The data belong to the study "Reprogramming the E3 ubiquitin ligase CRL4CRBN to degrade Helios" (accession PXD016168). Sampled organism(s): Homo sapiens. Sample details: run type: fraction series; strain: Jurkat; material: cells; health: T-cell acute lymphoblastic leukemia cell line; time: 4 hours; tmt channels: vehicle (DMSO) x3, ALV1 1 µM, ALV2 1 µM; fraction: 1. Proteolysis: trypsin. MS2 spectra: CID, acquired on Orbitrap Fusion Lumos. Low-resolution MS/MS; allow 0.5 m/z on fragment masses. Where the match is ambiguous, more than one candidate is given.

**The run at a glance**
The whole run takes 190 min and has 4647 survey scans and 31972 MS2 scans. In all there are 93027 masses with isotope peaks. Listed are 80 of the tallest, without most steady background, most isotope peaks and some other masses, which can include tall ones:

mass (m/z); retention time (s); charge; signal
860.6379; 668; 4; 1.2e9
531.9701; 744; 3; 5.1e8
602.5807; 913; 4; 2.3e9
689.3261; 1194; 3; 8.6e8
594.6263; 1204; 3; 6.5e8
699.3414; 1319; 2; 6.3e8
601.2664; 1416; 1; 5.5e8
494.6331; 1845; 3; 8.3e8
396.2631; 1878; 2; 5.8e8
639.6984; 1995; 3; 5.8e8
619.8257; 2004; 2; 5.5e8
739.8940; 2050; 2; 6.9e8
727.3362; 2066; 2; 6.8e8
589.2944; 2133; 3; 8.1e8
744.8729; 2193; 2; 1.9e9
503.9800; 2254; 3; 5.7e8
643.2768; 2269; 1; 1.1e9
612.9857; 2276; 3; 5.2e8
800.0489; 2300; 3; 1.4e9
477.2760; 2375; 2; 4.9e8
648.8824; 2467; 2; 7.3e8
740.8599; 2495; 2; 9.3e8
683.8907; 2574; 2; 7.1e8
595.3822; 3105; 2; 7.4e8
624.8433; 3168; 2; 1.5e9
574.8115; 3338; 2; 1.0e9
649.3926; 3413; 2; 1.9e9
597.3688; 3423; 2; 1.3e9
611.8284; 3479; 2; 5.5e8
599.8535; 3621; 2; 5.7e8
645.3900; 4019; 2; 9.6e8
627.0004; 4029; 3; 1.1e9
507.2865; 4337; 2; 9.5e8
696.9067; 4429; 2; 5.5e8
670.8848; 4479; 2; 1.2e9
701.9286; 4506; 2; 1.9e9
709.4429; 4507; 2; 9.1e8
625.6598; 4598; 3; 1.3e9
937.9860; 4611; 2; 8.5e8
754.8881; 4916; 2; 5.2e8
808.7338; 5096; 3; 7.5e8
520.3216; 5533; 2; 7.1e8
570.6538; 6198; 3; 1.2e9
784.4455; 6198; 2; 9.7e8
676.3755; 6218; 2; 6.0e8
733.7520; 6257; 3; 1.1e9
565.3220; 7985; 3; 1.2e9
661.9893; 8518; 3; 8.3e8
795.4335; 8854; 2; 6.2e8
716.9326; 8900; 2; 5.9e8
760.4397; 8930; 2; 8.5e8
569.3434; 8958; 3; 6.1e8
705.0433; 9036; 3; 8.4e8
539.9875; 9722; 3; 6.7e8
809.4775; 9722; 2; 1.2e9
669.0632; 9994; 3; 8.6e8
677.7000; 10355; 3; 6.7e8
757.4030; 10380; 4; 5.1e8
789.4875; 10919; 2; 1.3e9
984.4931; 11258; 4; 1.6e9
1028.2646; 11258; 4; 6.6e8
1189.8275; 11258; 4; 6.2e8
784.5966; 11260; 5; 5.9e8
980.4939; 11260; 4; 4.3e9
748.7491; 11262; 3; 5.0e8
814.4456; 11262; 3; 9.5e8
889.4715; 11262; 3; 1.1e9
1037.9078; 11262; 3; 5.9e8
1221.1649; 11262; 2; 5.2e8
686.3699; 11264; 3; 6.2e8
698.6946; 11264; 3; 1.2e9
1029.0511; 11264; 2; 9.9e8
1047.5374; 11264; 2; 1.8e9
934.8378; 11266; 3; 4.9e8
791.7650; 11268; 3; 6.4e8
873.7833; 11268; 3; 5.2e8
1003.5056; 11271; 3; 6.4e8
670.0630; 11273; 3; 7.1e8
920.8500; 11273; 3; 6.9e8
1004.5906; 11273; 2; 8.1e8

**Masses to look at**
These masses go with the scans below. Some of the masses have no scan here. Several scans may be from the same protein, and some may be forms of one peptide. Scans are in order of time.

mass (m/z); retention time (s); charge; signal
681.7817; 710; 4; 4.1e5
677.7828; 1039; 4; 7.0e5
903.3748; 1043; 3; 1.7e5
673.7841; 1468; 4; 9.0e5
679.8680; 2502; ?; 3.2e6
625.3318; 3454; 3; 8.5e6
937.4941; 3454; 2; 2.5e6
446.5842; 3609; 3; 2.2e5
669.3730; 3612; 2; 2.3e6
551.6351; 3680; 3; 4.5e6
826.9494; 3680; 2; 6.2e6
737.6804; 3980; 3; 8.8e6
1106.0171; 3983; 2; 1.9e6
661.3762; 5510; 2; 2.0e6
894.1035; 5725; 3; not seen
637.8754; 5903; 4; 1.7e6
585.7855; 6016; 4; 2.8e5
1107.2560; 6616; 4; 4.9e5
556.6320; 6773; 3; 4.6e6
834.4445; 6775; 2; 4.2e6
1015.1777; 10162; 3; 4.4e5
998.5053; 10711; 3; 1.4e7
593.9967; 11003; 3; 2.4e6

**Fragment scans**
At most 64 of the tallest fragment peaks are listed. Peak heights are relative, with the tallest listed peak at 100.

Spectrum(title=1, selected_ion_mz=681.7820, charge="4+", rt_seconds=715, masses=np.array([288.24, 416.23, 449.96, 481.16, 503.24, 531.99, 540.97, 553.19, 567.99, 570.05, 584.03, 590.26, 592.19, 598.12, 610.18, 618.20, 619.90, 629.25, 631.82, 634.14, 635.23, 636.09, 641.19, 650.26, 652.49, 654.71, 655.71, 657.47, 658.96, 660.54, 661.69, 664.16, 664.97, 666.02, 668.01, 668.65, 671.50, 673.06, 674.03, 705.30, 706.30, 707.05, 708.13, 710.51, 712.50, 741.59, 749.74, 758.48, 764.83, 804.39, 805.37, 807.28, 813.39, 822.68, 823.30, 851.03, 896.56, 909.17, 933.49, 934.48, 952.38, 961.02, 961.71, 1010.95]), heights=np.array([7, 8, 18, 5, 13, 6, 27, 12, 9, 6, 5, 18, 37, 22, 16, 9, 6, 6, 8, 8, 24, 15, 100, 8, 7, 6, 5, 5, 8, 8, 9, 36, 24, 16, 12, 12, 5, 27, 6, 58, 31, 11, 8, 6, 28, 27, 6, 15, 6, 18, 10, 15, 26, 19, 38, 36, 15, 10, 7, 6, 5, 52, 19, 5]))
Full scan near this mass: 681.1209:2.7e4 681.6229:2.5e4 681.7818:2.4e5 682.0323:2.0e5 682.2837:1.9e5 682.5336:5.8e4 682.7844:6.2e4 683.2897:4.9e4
Hits:
* [TMT6plex]-HDHEM[Oxidation]EDC[Carbamidomethyl]DTEM[Oxidation]EVDSSQLR: 0.99
Source protein: Ran-binding protein 9 (RANBP9, Q96S59)
Assignments: 288.24 is y2, 416.23 is y3, 503.24 is y4, 590.26 is y5, 705.30 is y6, 804.39 is y7, 933.49 is y8, 540.97 is y9++, 851.03 is y14++, 650.26 is b8++, 758.48 is b10++, 823.30 is b11++, 896.56 is b12++, 598.12 is b12+++, 961.02 is b13++, 641.19 is b13+++, 741.59 is b16+++, 706.30 is y6 13C, 805.37 is y7 13C

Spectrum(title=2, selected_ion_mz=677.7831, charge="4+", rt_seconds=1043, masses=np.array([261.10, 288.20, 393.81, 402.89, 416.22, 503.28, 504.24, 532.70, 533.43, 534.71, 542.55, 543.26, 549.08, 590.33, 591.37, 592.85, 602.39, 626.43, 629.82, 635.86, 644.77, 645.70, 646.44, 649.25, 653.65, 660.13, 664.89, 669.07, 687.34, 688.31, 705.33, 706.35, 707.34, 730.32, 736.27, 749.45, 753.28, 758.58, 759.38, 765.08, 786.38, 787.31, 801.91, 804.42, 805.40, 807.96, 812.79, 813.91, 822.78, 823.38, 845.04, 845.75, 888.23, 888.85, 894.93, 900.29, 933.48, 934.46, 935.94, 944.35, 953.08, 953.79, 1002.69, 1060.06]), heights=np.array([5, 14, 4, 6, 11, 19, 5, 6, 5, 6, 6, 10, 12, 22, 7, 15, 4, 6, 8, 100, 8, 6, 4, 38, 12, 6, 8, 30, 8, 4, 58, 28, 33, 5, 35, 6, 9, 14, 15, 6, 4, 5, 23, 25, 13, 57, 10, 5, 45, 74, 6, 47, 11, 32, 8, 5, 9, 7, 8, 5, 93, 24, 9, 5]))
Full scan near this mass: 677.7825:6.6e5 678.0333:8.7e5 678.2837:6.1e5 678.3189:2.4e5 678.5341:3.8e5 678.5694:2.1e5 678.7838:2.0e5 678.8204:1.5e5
Compared with scan 1, this peptide measures about 16.00 Da lighter. The peaks in common include scan 1's b10++, y2, y3, y4, y5, y6, y7 and y8. Shifted by that mass, divided by the ion's charge: scan 1's b12++ to 888.23, b12+++ to 592.85, b13++ to 953.08, b13+++ to 635.86, b16+++ to 736.27.
Hits:
* [TMT6plex]-HDHEM[Oxidation]EDC[Carbamidomethyl]DTEMEVDSSQLR: 0.98
Source protein: Ran-binding protein 9 (RANBP9, Q96S59)
Assignments: 288.20 is y2, 416.22 is y3, 503.28 is y4, 590.33 is y5, 705.33 is y6, 804.42 is y7, 402.89 is y7++, 933.48 is y8, 758.58 is b10++, 822.78 is b11++, 549.08 is b11+++, 888.23 is b12++, 592.85 is b12+++, 953.08 is b13++, 635.86 is b13+++, 1002.69 is b14++, 1060.06 is b15++, 736.27 is b16+++, 807.96 is b18+++, 845.75 is b19+++, 687.34 is y6-H2O, 786.38 is y7-H2O, 730.32 is b4-H2O, 504.24 is y4 13C, 706.35 is y6 13C, 805.40 is y7 13C, 934.46 is y8 13C

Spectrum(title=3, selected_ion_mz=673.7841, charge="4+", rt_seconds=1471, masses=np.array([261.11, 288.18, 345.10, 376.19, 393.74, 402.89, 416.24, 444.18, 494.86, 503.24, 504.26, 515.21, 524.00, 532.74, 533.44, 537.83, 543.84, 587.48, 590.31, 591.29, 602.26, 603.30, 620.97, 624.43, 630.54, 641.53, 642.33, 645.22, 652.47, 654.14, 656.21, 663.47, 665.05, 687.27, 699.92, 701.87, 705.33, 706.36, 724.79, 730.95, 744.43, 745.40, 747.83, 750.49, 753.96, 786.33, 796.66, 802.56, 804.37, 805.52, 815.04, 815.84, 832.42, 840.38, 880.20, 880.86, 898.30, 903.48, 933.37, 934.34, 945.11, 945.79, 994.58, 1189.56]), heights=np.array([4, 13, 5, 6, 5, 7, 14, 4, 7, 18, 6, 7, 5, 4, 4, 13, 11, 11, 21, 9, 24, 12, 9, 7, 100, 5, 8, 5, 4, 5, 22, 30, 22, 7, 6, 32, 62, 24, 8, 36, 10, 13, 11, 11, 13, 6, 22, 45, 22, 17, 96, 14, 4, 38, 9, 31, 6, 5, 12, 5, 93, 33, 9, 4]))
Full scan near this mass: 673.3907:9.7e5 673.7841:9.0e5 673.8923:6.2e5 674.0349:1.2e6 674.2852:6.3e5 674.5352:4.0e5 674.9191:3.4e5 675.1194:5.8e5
Compared with scan 2, the neutral mass is about 16.00 Da lighter. The peaks in common include scan 2's y2, y3, y4, y5, y6, y7, y7++ and y8. Shifted by that mass, divided by the ion's charge: that scan's b10++ to 750.49, b11++ to 815.04, b11+++ to 543.84, b12++ to 880.20, b12+++ to 587.48.
Hits:
* [TMT6plex]-HDHEMEDC[Carbamidomethyl]DTEMEVDSSQLR: 0.99
Source protein: Ran-binding protein 9 (RANBP9, Q96S59)
Assignments: 288.18 is y2, 416.24 is y3, 503.24 is y4, 590.31 is y5, 705.33 is y6, 804.37 is y7, 402.89 is y7++, 933.37 is y8, 532.74 is y9++, 642.33 is b8++, 699.92 is b9++, 750.49 is b10++, 815.04 is b11++, 543.84 is b11+++, 880.20 is b12++, 587.48 is b12+++, 945.11 is b13++, 630.54 is b13+++, 994.58 is b14++, 663.47 is b14+++, 701.87 is b15+++, 730.95 is b16+++, 802.56 is b18+++, 840.38 is b19+++, 687.27 is y6-H2O, 786.33 is y7-H2O, 898.30 is y15-H2O++, 504.26 is y4 13C, 706.36 is y6 13C, 934.34 is y8 13C

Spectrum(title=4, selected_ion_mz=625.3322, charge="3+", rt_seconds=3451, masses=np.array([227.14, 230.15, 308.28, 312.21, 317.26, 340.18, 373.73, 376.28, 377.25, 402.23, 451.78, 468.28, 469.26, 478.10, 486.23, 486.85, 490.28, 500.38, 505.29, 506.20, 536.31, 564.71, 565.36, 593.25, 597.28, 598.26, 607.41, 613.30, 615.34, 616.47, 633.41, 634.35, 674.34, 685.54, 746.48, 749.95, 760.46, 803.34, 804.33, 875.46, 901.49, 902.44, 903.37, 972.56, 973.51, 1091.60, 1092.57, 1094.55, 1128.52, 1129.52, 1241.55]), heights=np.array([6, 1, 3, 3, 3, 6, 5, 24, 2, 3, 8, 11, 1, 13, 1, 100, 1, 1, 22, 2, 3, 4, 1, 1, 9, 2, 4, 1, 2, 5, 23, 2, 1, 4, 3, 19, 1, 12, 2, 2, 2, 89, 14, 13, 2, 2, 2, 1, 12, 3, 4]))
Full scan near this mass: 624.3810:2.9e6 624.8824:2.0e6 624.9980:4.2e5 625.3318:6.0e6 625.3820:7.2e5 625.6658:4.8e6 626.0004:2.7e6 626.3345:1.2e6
Hits:
* [TMT6plex]-EGEEEVPEIQEK[TMT6plex]: 0.99
Source protein: Mitotic deacetylase-associated SANT domain protein (MIDEAS, Q6PJG2)
Assignments: 376.28 is y1, 505.29 is y2, 633.41 is y3, 317.26 is y3++, 746.48 is y4, 373.73 is y4++, 875.46 is y5, 972.56 is y6, 486.85 is y6++, 536.31 is y7++, 674.34 is b4, 803.34 is b5, 402.23 is b5++, 902.44 is b6, 451.78 is b6++, 1128.52 is b8, 564.71 is b8++, 1241.55 is b9, 685.54 is b10++, 615.34 is y3-H2O, 478.10 is y6-H2O++ or y6-NH3++, 377.25 is y1 13C, 506.20 is y2 13C, 634.35 is y3 13C, 804.33 is b5 13C, 903.37 is b6 13C, 973.51 is y6 13C, 1129.52 is b8 13C

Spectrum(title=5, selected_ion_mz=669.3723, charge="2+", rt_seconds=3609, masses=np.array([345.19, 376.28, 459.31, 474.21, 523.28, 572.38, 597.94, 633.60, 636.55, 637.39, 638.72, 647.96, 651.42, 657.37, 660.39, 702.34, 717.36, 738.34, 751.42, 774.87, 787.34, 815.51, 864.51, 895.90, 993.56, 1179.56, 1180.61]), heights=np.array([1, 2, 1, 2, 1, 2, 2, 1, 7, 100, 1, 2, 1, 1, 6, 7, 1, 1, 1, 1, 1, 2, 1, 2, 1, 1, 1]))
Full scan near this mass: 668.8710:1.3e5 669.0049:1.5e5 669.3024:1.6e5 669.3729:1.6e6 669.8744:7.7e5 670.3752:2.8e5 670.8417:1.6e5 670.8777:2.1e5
Hits:
* [TMT6plex]-DELDIM[Oxidation]K[TMT6plex]: 0.99
Source protein: Trafficking protein particle complex subunit 6B (TRAPPC6B, Q86SZ2)
Assignments: 376.28 is y1, 523.28 is y2, 636.55 is y3, 702.34 is b4, 660.39 is p-H2O++

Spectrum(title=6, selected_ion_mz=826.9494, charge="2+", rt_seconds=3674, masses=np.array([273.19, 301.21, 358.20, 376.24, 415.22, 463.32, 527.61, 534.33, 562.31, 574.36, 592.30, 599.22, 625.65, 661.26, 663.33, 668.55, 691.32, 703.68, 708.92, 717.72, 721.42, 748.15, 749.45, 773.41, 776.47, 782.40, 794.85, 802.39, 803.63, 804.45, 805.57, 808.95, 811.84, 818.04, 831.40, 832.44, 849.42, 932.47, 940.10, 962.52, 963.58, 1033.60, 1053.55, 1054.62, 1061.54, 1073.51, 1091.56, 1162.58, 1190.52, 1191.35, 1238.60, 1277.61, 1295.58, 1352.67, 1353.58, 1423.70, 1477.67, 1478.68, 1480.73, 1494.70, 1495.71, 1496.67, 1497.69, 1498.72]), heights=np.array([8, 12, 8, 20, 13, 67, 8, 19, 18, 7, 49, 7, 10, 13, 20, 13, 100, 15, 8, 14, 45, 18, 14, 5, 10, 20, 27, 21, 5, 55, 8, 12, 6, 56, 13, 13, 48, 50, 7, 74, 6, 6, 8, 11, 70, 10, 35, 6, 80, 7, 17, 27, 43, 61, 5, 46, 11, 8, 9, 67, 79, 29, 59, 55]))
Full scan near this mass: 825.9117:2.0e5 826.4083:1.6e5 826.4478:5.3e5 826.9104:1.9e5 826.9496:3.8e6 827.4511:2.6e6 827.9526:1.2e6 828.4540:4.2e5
Hits:
* [TMT6plex]-AGGFEIQEESK[TMT6plex]: 0.99
Source protein: Protein mono-ADP-ribosyltransferase PARP9 (PARP9, Q8IXQ6)
Assignments: 376.24 is y1, 463.32 is y2, 592.30 is y3, 721.42 is y4, 849.42 is y5, 962.52 is y6, 1091.56 is y7, 1238.60 is y8, 1295.58 is y9, 1352.67 is y10, 301.21 is b1, 358.20 is b2, 415.22 is b3, 562.31 is b4, 691.32 is b5, 804.45 is b6, 932.47 is b7, 1061.54 is b8, 1190.52 is b9, 1277.61 is b10, 574.36 is y3-H2O, 831.40 is y5-H2O, 1073.51 is y7-H2O, 273.19 is a1, 534.33 is a4, 663.33 is a5, 776.47 is a6, 1033.60 is a8, 1162.58 is a9, 818.04 is p-H2O++, 805.57 is b6 13C, 963.58 is y6 13C, 1191.35 is b9 13C, 1353.58 is y10 13C

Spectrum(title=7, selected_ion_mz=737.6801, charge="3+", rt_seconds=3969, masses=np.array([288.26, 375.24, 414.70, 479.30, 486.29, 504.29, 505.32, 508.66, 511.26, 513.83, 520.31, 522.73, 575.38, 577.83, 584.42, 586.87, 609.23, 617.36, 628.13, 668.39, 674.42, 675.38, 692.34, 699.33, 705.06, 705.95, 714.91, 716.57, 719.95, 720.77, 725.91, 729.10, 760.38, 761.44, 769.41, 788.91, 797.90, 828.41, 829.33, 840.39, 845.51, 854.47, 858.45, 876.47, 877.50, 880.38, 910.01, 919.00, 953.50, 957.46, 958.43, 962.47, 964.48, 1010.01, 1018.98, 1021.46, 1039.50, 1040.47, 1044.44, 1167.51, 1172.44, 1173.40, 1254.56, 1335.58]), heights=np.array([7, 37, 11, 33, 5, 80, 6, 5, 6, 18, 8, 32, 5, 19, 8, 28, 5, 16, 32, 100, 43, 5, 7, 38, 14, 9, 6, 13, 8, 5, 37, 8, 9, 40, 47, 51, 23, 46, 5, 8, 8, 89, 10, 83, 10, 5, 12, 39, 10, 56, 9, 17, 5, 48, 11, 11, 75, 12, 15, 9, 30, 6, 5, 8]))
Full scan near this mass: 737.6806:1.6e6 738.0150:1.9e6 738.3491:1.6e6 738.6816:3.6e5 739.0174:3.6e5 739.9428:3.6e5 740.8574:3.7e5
Hits:
* [TMT6plex]-GPDEAEESQYDSGIESLR: 0.99
Source protein: NF-kappa-B inhibitor epsilon (NFKBIE, O00221)
Assignments: 288.26 is y2, 375.24 is y3, 504.29 is y4, 617.36 is y5, 674.42 is y6, 761.44 is y7, 876.47 is y8, 1039.50 is y9, 520.31 is y9++, 1167.51 is y10, 584.42 is y10++, 1254.56 is y11, 628.13 is y11++, 692.34 is y12++, 699.33 is b5, 828.41 is b6, 414.70 is b6++, 957.46 is b7, 1044.44 is b8, 1172.44 is b9, 586.87 is b9++, 1335.58 is b10, 668.39 is b10++, 725.91 is b11++, 769.41 is b12++, 797.90 is b13++, 854.47 is b14++, 919.00 is b15++, 962.47 is b16++, 1018.98 is b17++, 486.29 is y4-H2O, 858.45 is y8-H2O, 1021.46 is y9-H2O, 511.26 is y9-H2O++, 575.38 is y10-H2O++, 577.83 is b9-H2O++, 760.38 is b12-H2O++, 788.91 is b13-H2O++, 845.51 is b14-H2O++, 910.01 is b15-H2O++, 953.50 is b16-H2O++, 1010.01 is b17-H2O++, 505.32 is y4 13C, 675.38 is y6 13C, 829.33 is b6 13C, 877.50 is y8 13C, 958.43 is b7 13C, 1040.47 is y9 13C, 1173.40 is b9 13C

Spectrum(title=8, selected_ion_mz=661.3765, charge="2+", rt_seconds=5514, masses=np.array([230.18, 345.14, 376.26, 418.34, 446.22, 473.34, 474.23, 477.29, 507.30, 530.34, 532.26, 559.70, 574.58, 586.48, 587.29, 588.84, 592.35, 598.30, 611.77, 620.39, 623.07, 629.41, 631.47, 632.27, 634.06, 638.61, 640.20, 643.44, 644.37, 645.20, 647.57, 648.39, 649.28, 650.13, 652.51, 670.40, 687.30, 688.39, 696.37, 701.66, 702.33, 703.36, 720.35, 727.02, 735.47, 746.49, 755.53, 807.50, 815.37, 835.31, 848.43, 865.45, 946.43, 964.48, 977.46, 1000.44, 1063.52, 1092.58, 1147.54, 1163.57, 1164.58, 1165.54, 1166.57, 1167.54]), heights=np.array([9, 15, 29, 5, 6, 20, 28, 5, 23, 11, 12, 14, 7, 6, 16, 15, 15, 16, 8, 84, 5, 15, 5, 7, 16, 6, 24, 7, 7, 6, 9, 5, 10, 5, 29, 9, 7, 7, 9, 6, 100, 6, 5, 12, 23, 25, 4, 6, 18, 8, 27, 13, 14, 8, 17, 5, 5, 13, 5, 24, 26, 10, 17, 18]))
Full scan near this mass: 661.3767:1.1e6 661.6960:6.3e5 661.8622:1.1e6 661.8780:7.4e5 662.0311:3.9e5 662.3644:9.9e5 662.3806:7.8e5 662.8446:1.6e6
Compared with scan 5, the neutral mass is about 15.99 Da lighter. The peaks in common include that scan's b4 and y1. Moved by the same mass: scan 5's y2 to 507.30, y3 to 620.39.
Hits:
* [TMT6plex]-DELDIMK[TMT6plex]: 0.99
Source protein: Trafficking protein particle complex subunit 6B (TRAPPC6B, Q86SZ2)
Assignments: 376.26 is y1, 507.30 is y2, 620.39 is y3, 735.47 is y4, 848.43 is y5, 977.46 is y6, 345.14 is b1, 474.23 is b2, 587.29 is b3, 702.33 is b4, 815.37 is b5, 946.43 is b6, 446.22 is a2, 652.51 is p-H2O++, 703.36 is b4 13C

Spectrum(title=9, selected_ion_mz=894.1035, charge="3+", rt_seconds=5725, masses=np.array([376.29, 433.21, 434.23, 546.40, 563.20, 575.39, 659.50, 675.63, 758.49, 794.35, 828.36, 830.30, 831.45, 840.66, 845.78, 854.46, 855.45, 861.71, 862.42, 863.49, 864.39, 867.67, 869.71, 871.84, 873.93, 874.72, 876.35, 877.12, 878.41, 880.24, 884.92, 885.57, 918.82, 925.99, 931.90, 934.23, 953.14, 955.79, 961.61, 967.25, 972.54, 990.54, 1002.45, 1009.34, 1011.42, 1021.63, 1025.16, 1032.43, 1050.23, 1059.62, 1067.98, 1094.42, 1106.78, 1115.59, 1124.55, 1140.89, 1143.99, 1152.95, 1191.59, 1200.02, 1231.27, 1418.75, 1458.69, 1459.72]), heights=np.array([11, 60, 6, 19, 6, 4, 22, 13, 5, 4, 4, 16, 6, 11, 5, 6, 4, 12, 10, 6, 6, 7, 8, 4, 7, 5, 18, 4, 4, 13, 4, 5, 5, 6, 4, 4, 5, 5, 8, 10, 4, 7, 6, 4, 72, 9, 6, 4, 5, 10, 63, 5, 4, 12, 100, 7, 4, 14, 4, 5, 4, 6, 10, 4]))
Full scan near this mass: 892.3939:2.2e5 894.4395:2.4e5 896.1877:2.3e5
Hits:
* TSGSDDPGIC[Carbamidomethyl]SNTDSTQAQVLLGK[TMT6plex]: 0.90
Source protein: EH domain-binding protein 1 (EHBP1, Q8NDI1)
Assignments: 376.29 is y1, 433.21 is y2, 546.40 is y3, 659.50 is y4, 758.49 is y5, 925.99 is y15++, 1059.62 is y18++, 563.20 is b6, 830.30 is b9, 990.54 is b10, 1191.59 is b12, 862.42 is b17++, 1067.98 is b21++, 1124.55 is b22++, 1152.95 is b23++, 1115.59 is b22-H2O++, 1143.99 is b23-H2O++, 1011.42 is b20++ or y17++, 434.23 is y2 13C, 831.45 is b9 13C

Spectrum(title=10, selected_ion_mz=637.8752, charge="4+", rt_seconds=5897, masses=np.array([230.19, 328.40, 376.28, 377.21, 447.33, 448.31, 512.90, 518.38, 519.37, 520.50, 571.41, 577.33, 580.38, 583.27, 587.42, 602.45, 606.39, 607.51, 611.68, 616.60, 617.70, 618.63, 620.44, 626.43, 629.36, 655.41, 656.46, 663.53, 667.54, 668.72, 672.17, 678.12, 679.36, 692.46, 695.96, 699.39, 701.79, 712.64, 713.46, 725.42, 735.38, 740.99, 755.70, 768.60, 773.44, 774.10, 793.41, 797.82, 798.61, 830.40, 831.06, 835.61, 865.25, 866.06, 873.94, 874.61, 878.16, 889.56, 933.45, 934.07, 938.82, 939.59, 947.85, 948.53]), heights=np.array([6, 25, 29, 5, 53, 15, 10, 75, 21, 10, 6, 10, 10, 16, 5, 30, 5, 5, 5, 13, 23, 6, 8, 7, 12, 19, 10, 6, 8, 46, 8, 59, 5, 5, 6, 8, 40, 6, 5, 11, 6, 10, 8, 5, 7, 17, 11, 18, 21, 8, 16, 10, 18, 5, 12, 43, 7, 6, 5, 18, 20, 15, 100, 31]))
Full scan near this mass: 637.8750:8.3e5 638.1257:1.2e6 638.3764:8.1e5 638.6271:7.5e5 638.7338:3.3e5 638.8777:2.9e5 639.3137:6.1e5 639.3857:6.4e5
Hits:
* [TMT6plex]-VQLEVGR[Dimethyl]PQAPLNSFHAAK[TMT6plex]: 0.85
Source protein: Mitotic deacetylase-associated SANT domain protein (MIDEAS, Q6PJG2)
Assignments: 376.28 is y1, 447.33 is y2, 518.38 is y3, 655.41 is y4, 328.40 is y4++, 889.56 is y6, 617.70 is y15+++, 740.99 is y18+++, 699.39 is b4, 798.61 is b5, 668.72 is b10++, 773.44 is b12++, 830.40 is b13++, 873.94 is b14++, 947.85 is b15++, 678.12 is b16+++, 701.79 is b17+++, 725.42 is b18+++, 865.25 is b14-H2O++, 377.21 is y1 13C, 448.31 is y2 13C, 519.37 is y3 13C, 656.46 is y4 13C

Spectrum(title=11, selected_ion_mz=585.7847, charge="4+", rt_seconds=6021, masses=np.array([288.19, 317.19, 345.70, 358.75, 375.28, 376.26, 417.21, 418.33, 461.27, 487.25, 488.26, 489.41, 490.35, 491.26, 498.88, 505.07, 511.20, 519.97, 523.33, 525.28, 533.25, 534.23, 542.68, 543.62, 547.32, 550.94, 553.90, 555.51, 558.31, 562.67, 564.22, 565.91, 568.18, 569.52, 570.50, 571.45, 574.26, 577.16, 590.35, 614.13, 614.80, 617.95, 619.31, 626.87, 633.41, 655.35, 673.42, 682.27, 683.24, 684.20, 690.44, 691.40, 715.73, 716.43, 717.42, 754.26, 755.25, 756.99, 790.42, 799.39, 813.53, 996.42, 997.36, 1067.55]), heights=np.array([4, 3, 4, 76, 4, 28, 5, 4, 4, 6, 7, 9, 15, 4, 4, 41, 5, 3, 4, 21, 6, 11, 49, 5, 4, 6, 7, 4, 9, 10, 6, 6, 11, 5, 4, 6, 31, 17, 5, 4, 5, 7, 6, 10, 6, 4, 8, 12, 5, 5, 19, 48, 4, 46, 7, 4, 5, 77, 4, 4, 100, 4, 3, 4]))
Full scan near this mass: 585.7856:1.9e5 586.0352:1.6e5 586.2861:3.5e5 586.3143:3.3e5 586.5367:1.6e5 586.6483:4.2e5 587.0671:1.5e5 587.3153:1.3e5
Hits: none found

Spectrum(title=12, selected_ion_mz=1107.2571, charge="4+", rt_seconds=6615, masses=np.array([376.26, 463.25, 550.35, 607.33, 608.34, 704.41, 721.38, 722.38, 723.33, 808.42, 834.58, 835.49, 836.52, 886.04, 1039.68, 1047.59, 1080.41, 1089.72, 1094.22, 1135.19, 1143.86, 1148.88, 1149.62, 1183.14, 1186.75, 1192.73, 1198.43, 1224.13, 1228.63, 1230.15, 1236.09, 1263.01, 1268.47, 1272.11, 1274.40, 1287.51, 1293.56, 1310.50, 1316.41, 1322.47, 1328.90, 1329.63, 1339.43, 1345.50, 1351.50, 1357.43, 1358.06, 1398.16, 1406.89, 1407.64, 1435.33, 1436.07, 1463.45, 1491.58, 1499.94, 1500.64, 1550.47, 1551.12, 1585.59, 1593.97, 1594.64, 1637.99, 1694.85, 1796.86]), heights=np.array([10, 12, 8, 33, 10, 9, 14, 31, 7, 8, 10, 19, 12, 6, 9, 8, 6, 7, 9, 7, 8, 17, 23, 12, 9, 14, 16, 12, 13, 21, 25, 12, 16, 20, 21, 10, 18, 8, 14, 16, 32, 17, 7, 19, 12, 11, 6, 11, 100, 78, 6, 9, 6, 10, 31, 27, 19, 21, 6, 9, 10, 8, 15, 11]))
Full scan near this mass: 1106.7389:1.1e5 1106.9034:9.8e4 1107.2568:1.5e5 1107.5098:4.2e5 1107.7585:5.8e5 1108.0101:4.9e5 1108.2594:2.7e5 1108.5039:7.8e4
Hits:
* [TMT6plex]-SQQVNNFTSN[Deamidated]DVDMETDHYSNGVGETSSNGFLNGSSK[TMT6plex]: 0.20
* [TMT6plex]-SQQVNNFTSNDVDMETDHYSN[Deamidated]GVGETSSNGFLNGSSK[TMT6plex]: 0.15
* [TMT6plex]-SQQVN[Deamidated]NFTSNDVDMETDHYSNGVGETSSNGFLNGSSK[TMT6plex]: 0.10
* [TMT6plex]-SQQVNN[Deamidated]FTSNDVDMETDHYSNGVGETSSNGFLNGSSK[TMT6plex]: 0.10
Source protein: Ran-binding protein 9 (RANBP9, Q96S59), if the peptide is right
Assignments for the leading candidate: 376.26 is y1, 463.25 is y2, 550.35 is y3, 607.33 is y4, 721.38 is y5, 834.58 is y6, 1047.59 is b7, 1148.88 is b8, 1228.63 is b19++, 1272.11 is b20++, 1328.90 is b21++, 1358.06 is b22++, 1406.89 is b23++, 1436.07 is b24++, 1499.94 is b25++, 1551.12 is b26++, 1594.64 is b27++, 1637.99 is b28++, 1694.85 is b29++, 1796.86 is b31++, 704.41 is y5-NH3, 1398.16 is b23-H2O++, 608.34 is y4 13C

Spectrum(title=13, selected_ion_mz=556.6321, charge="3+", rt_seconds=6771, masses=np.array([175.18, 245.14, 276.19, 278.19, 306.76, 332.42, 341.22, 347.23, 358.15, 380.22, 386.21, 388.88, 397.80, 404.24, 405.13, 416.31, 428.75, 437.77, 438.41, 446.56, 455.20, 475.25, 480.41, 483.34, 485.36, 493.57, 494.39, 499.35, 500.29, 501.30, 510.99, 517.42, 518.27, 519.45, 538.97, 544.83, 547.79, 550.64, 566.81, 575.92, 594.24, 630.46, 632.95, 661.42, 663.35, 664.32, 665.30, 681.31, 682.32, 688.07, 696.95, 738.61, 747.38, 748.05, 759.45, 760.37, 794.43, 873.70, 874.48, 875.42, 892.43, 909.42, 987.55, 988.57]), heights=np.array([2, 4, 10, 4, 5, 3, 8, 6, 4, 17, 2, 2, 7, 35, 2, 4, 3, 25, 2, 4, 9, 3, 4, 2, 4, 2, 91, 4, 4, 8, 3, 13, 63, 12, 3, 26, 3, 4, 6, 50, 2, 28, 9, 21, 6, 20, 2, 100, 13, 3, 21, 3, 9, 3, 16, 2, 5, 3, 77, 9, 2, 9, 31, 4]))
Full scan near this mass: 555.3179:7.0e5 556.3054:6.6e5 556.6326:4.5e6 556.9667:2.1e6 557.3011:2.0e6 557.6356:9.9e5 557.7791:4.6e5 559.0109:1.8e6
Hits:
* [TMT6plex]-SVTLEDLYNGATR: 0.99
Source protein: DnaJ homolog subfamily A member 1 (DNAJA1, P31689)
Assignments: 175.18 is y1, 276.19 is y2, 347.23 is y3, 404.24 is y4, 518.27 is y5, 681.31 is y6, 341.22 is y6++, 794.43 is y7, 397.80 is y7++, 909.42 is y8, 455.20 is y8++, 416.31 is b2, 517.42 is b3, 630.46 is b4, 759.45 is b5, 380.22 is b5++, 874.48 is b6, 437.77 is b6++, 987.55 is b7, 494.39 is b7++, 575.92 is b8++, 632.95 is b9++, 661.42 is b10++, 696.95 is b11++, 747.38 is b12++, 386.21 is y4-H2O, 501.30 is y5-NH3, 663.35 is y6-H2O, 664.32 is y6-NH3, 892.43 is y8-NH3, 499.35 is b3-H2O, 428.75 is b6-H2O++, 485.36 is b7-H2O++, 405.13 is y4 13C, 519.45 is y5 13C, 665.30 is y6-NH3 13C, 682.32 is y6 13C, 760.37 is b5 13C, 875.42 is b6 13C, 988.57 is b7 13C

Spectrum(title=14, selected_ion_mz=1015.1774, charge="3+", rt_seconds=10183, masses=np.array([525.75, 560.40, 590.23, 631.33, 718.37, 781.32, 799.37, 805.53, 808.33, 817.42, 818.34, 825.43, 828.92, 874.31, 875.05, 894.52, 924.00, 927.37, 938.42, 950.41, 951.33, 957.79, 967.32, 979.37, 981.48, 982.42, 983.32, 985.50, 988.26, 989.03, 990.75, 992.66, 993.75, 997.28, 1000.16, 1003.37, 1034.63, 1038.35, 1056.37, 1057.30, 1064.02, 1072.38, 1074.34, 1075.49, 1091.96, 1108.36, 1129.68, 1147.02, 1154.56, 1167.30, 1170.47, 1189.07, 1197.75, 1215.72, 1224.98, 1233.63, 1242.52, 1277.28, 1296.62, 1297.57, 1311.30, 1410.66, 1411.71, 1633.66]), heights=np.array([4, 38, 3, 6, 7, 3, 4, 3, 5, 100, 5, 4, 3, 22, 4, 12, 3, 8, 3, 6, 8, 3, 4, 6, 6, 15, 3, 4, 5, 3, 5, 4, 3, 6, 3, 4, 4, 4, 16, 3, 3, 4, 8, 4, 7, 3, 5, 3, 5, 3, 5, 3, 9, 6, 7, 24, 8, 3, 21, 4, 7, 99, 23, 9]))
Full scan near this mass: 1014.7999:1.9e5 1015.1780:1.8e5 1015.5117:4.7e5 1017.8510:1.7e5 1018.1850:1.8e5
Hits:
* [TMT6plex]-FLQYISSEVNPPSDETDSSSAPSK[TMT6plex]: 0.99
Source protein: Eukaryotic translation initiation factor 4 gamma 2 (EIF4G2, P78344)
Assignments: 560.40 is y3, 631.33 is y4, 718.37 is y5, 805.53 is y6, 1633.66 is y14, 817.42 is y14++, 874.31 is y15++, 924.00 is y16++, 781.32 is b4, 894.52 is b5, 981.48 is b6, 1296.62 is b9, 1410.66 is b10, 1242.52 is b21++, 1233.63 is b21-H2O++, 1197.75 is b8 or b20-H2O++, 1297.57 is b9 13C, 1411.71 is b10 13C

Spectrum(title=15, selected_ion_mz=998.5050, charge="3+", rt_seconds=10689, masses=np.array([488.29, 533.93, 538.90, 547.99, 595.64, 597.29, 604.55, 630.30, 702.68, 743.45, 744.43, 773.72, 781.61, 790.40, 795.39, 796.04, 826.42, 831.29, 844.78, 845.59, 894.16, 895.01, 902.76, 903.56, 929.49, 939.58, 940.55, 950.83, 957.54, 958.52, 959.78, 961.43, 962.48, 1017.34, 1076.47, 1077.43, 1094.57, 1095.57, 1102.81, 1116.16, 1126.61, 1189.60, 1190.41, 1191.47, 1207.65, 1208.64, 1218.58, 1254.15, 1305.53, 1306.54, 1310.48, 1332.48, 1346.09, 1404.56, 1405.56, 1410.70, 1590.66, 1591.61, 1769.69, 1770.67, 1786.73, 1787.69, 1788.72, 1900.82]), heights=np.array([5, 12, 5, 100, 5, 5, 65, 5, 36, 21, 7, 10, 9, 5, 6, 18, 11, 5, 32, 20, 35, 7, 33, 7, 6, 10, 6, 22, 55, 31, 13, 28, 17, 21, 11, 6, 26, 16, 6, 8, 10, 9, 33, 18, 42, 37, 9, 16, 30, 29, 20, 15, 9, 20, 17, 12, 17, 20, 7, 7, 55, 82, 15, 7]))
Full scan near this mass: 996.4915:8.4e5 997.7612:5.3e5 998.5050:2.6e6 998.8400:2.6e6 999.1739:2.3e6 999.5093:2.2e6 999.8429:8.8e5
Hits:
* [TMT6plex]-TPLSDTLHLPVWVDNDGNC[Carbamidomethyl]AALAER: 0.99
Source protein: Bifunctional UDP-N-acetylglucosamine 2-epimerase/N-acetylmannosamine kinase (GNE, Q9Y223)
Assignments: 488.29 is y4, 630.30 is y6, 790.40 is y7, 961.43 is y9, 1076.47 is y10, 1190.41 is y11, 595.64 is y11++, 1305.53 is y12, 1404.56 is y13, 1590.66 is y14, 796.04 is y14++, 1786.73 is y16, 894.16 is y16++, 1332.48 is y24++, 743.45 is b5, 957.54 is b7, 1094.57 is b8, 547.99 is b8++, 1207.65 is b9, 604.55 is b9++, 795.39 is b12++, 844.78 is b13++, 902.76 is b14++, 959.78 is b15++, 1017.34 is b16++, 1102.81 is b18++, 1310.48 is b22++, 1346.09 is b23++, 1769.69 is y16-NH3, 826.42 is b6-H2O, 939.58 is b7-H2O, 1189.60 is b9-H2O, 929.49 is a7, 702.68 is y13++ or b11++, 950.83 is y17++ or b15-H2O++, 744.43 is b5 13C, 940.55 is b7-H2O 13C, 958.52 is b7 13C, 962.48 is y9 13C, 1077.43 is y10 13C, 1095.57 is b8 13C, 1191.47 is y11 13C, 1208.64 is b9 13C, 1306.54 is y12 13C, 1405.56 is y13 13C, 1591.61 is y14 13C, 1770.67 is y16-NH3 13C

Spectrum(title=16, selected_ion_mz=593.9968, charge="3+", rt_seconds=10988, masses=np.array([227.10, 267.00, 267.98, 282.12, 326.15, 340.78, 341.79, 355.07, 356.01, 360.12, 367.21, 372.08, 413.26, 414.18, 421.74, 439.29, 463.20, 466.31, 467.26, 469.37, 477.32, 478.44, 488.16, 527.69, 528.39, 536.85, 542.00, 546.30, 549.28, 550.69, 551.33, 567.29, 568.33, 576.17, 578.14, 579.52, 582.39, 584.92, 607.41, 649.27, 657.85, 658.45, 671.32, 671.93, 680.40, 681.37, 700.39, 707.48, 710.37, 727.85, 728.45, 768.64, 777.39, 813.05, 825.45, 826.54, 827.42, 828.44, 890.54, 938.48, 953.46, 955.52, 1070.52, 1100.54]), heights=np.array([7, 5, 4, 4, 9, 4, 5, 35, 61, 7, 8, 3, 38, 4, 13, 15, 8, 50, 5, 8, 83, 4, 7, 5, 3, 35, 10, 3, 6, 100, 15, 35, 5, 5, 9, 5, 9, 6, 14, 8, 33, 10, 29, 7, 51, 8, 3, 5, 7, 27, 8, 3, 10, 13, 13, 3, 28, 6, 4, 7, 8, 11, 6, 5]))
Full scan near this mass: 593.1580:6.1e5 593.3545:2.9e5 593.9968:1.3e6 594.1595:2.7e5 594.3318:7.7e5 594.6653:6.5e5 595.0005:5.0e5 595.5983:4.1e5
Hits:
* [TMT6plex]-HVPFDQFIQLVAH: 0.99
Source protein: Bifunctional UDP-N-acetylglucosamine 2-epimerase/N-acetylmannosamine kinase (GNE, Q9Y223)
Assignments: 227.10 is y2, 326.15 is y3, 439.29 is y4, 567.29 is y5, 680.40 is y6, 340.78 is y6++, 827.42 is y7, 955.52 is y8, 1070.52 is y9, 657.85 is y11++, 707.48 is y12++, 367.21 is b1, 466.31 is b2, 710.37 is b4, 356.01 is b4++, 825.45 is b5, 413.26 is b5++, 953.46 is b6, 477.32 is b6++, 1100.54 is b7, 550.69 is b7++, 607.41 is b8++, 671.32 is b9++, 727.85 is b10++, 777.39 is b11++, 813.05 is b12++, 549.28 is y5-H2O, 938.48 is y8-NH3, 542.00 is b7-H2O++, 467.26 is b2 13C, 568.33 is y5 13C, 681.37 is y6 13C, 826.54 is b5 13C, 828.44 is y7 13C

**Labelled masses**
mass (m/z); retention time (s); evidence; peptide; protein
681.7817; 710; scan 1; [TMT6plex]-HDHEM[Oxidation]EDC[Carbamidomethyl]DTEM[Oxidation]EVDSSQLR; RANBP9
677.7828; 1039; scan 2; [TMT6plex]-HDHEM[Oxidation]EDC[Carbamidomethyl]DTEMEVDSSQLR; RANBP9
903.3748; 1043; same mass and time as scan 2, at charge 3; [TMT6plex]-HDHEM[Oxidation]EDC[Carbamidomethyl]DTEMEVDSSQLR; RANBP9
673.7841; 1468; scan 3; [TMT6plex]-HDHEMEDC[Carbamidomethyl]DTEMEVDSSQLR; RANBP9
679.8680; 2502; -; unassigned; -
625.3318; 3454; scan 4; [TMT6plex]-EGEEEVPEIQEK[TMT6plex]; MIDEAS
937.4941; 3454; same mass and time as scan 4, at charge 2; [TMT6plex]-EGEEEVPEIQEK[TMT6plex]; MIDEAS
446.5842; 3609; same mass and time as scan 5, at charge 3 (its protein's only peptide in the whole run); [TMT6plex]-DELDIM[Oxidation]K[TMT6plex]; TRAPPC6B (rests on one peptide)
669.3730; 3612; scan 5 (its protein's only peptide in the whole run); [TMT6plex]-DELDIM[Oxidation]K[TMT6plex]; TRAPPC6B (rests on one peptide)
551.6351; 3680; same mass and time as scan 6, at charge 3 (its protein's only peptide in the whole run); [TMT6plex]-AGGFEIQEESK[TMT6plex]; PARP9 (rests on one peptide)
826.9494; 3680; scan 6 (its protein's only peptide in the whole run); [TMT6plex]-AGGFEIQEESK[TMT6plex]; PARP9 (rests on one peptide)
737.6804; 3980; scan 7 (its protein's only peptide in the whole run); [TMT6plex]-GPDEAEESQYDSGIESLR; NFKBIE (rests on one peptide)
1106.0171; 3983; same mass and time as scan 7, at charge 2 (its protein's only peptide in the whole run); [TMT6plex]-GPDEAEESQYDSGIESLR; NFKBIE (rests on one peptide)
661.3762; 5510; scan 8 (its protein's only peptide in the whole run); [TMT6plex]-DELDIMK[TMT6plex]; TRAPPC6B (rests on one peptide)
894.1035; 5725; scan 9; TSGSDDPGIC[Carbamidomethyl]SNTDSTQAQVLLGK[TMT6plex]; EHBP1
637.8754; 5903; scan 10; [TMT6plex]-VQLEVGR[Dimethyl]PQAPLNSFHAAK[TMT6plex]; MIDEAS
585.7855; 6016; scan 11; unassigned; -
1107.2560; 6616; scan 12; [TMT6plex]-SQQVNNFTSN[Deamidated]DVDMETDHYSNGVGETSSNGFLNGSSK[TMT6plex] (only a guess); RANBP9, if the peptide is right
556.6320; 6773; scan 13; [TMT6plex]-SVTLEDLYNGATR; DNAJA1
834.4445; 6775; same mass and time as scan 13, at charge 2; [TMT6plex]-SVTLEDLYNGATR; DNAJA1
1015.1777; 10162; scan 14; [TMT6plex]-FLQYISSEVNPPSDETDSSSAPSK[TMT6plex]; EIF4G2
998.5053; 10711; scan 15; [TMT6plex]-TPLSDTLHLPVWVDNDGNC[Carbamidomethyl]AALAER; GNE
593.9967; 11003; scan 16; [TMT6plex]-HVPFDQFIQLVAH; GNE

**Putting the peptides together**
- Scans 4 and 10: 2 peptides of Mitotic deacetylase-associated SANT domain protein (MIDEAS, Q6PJG2). These scans cover residues 187-205 and 941-952 of its 1045 residues.
- Scans 15 and 16: 2 peptides of Bifunctional UDP-N-acetylglucosamine 2-epimerase/N-acetylmannosamine kinase (GNE, Q9Y223). These scans cover residues 281-293 and 502-526 of its 722 residues.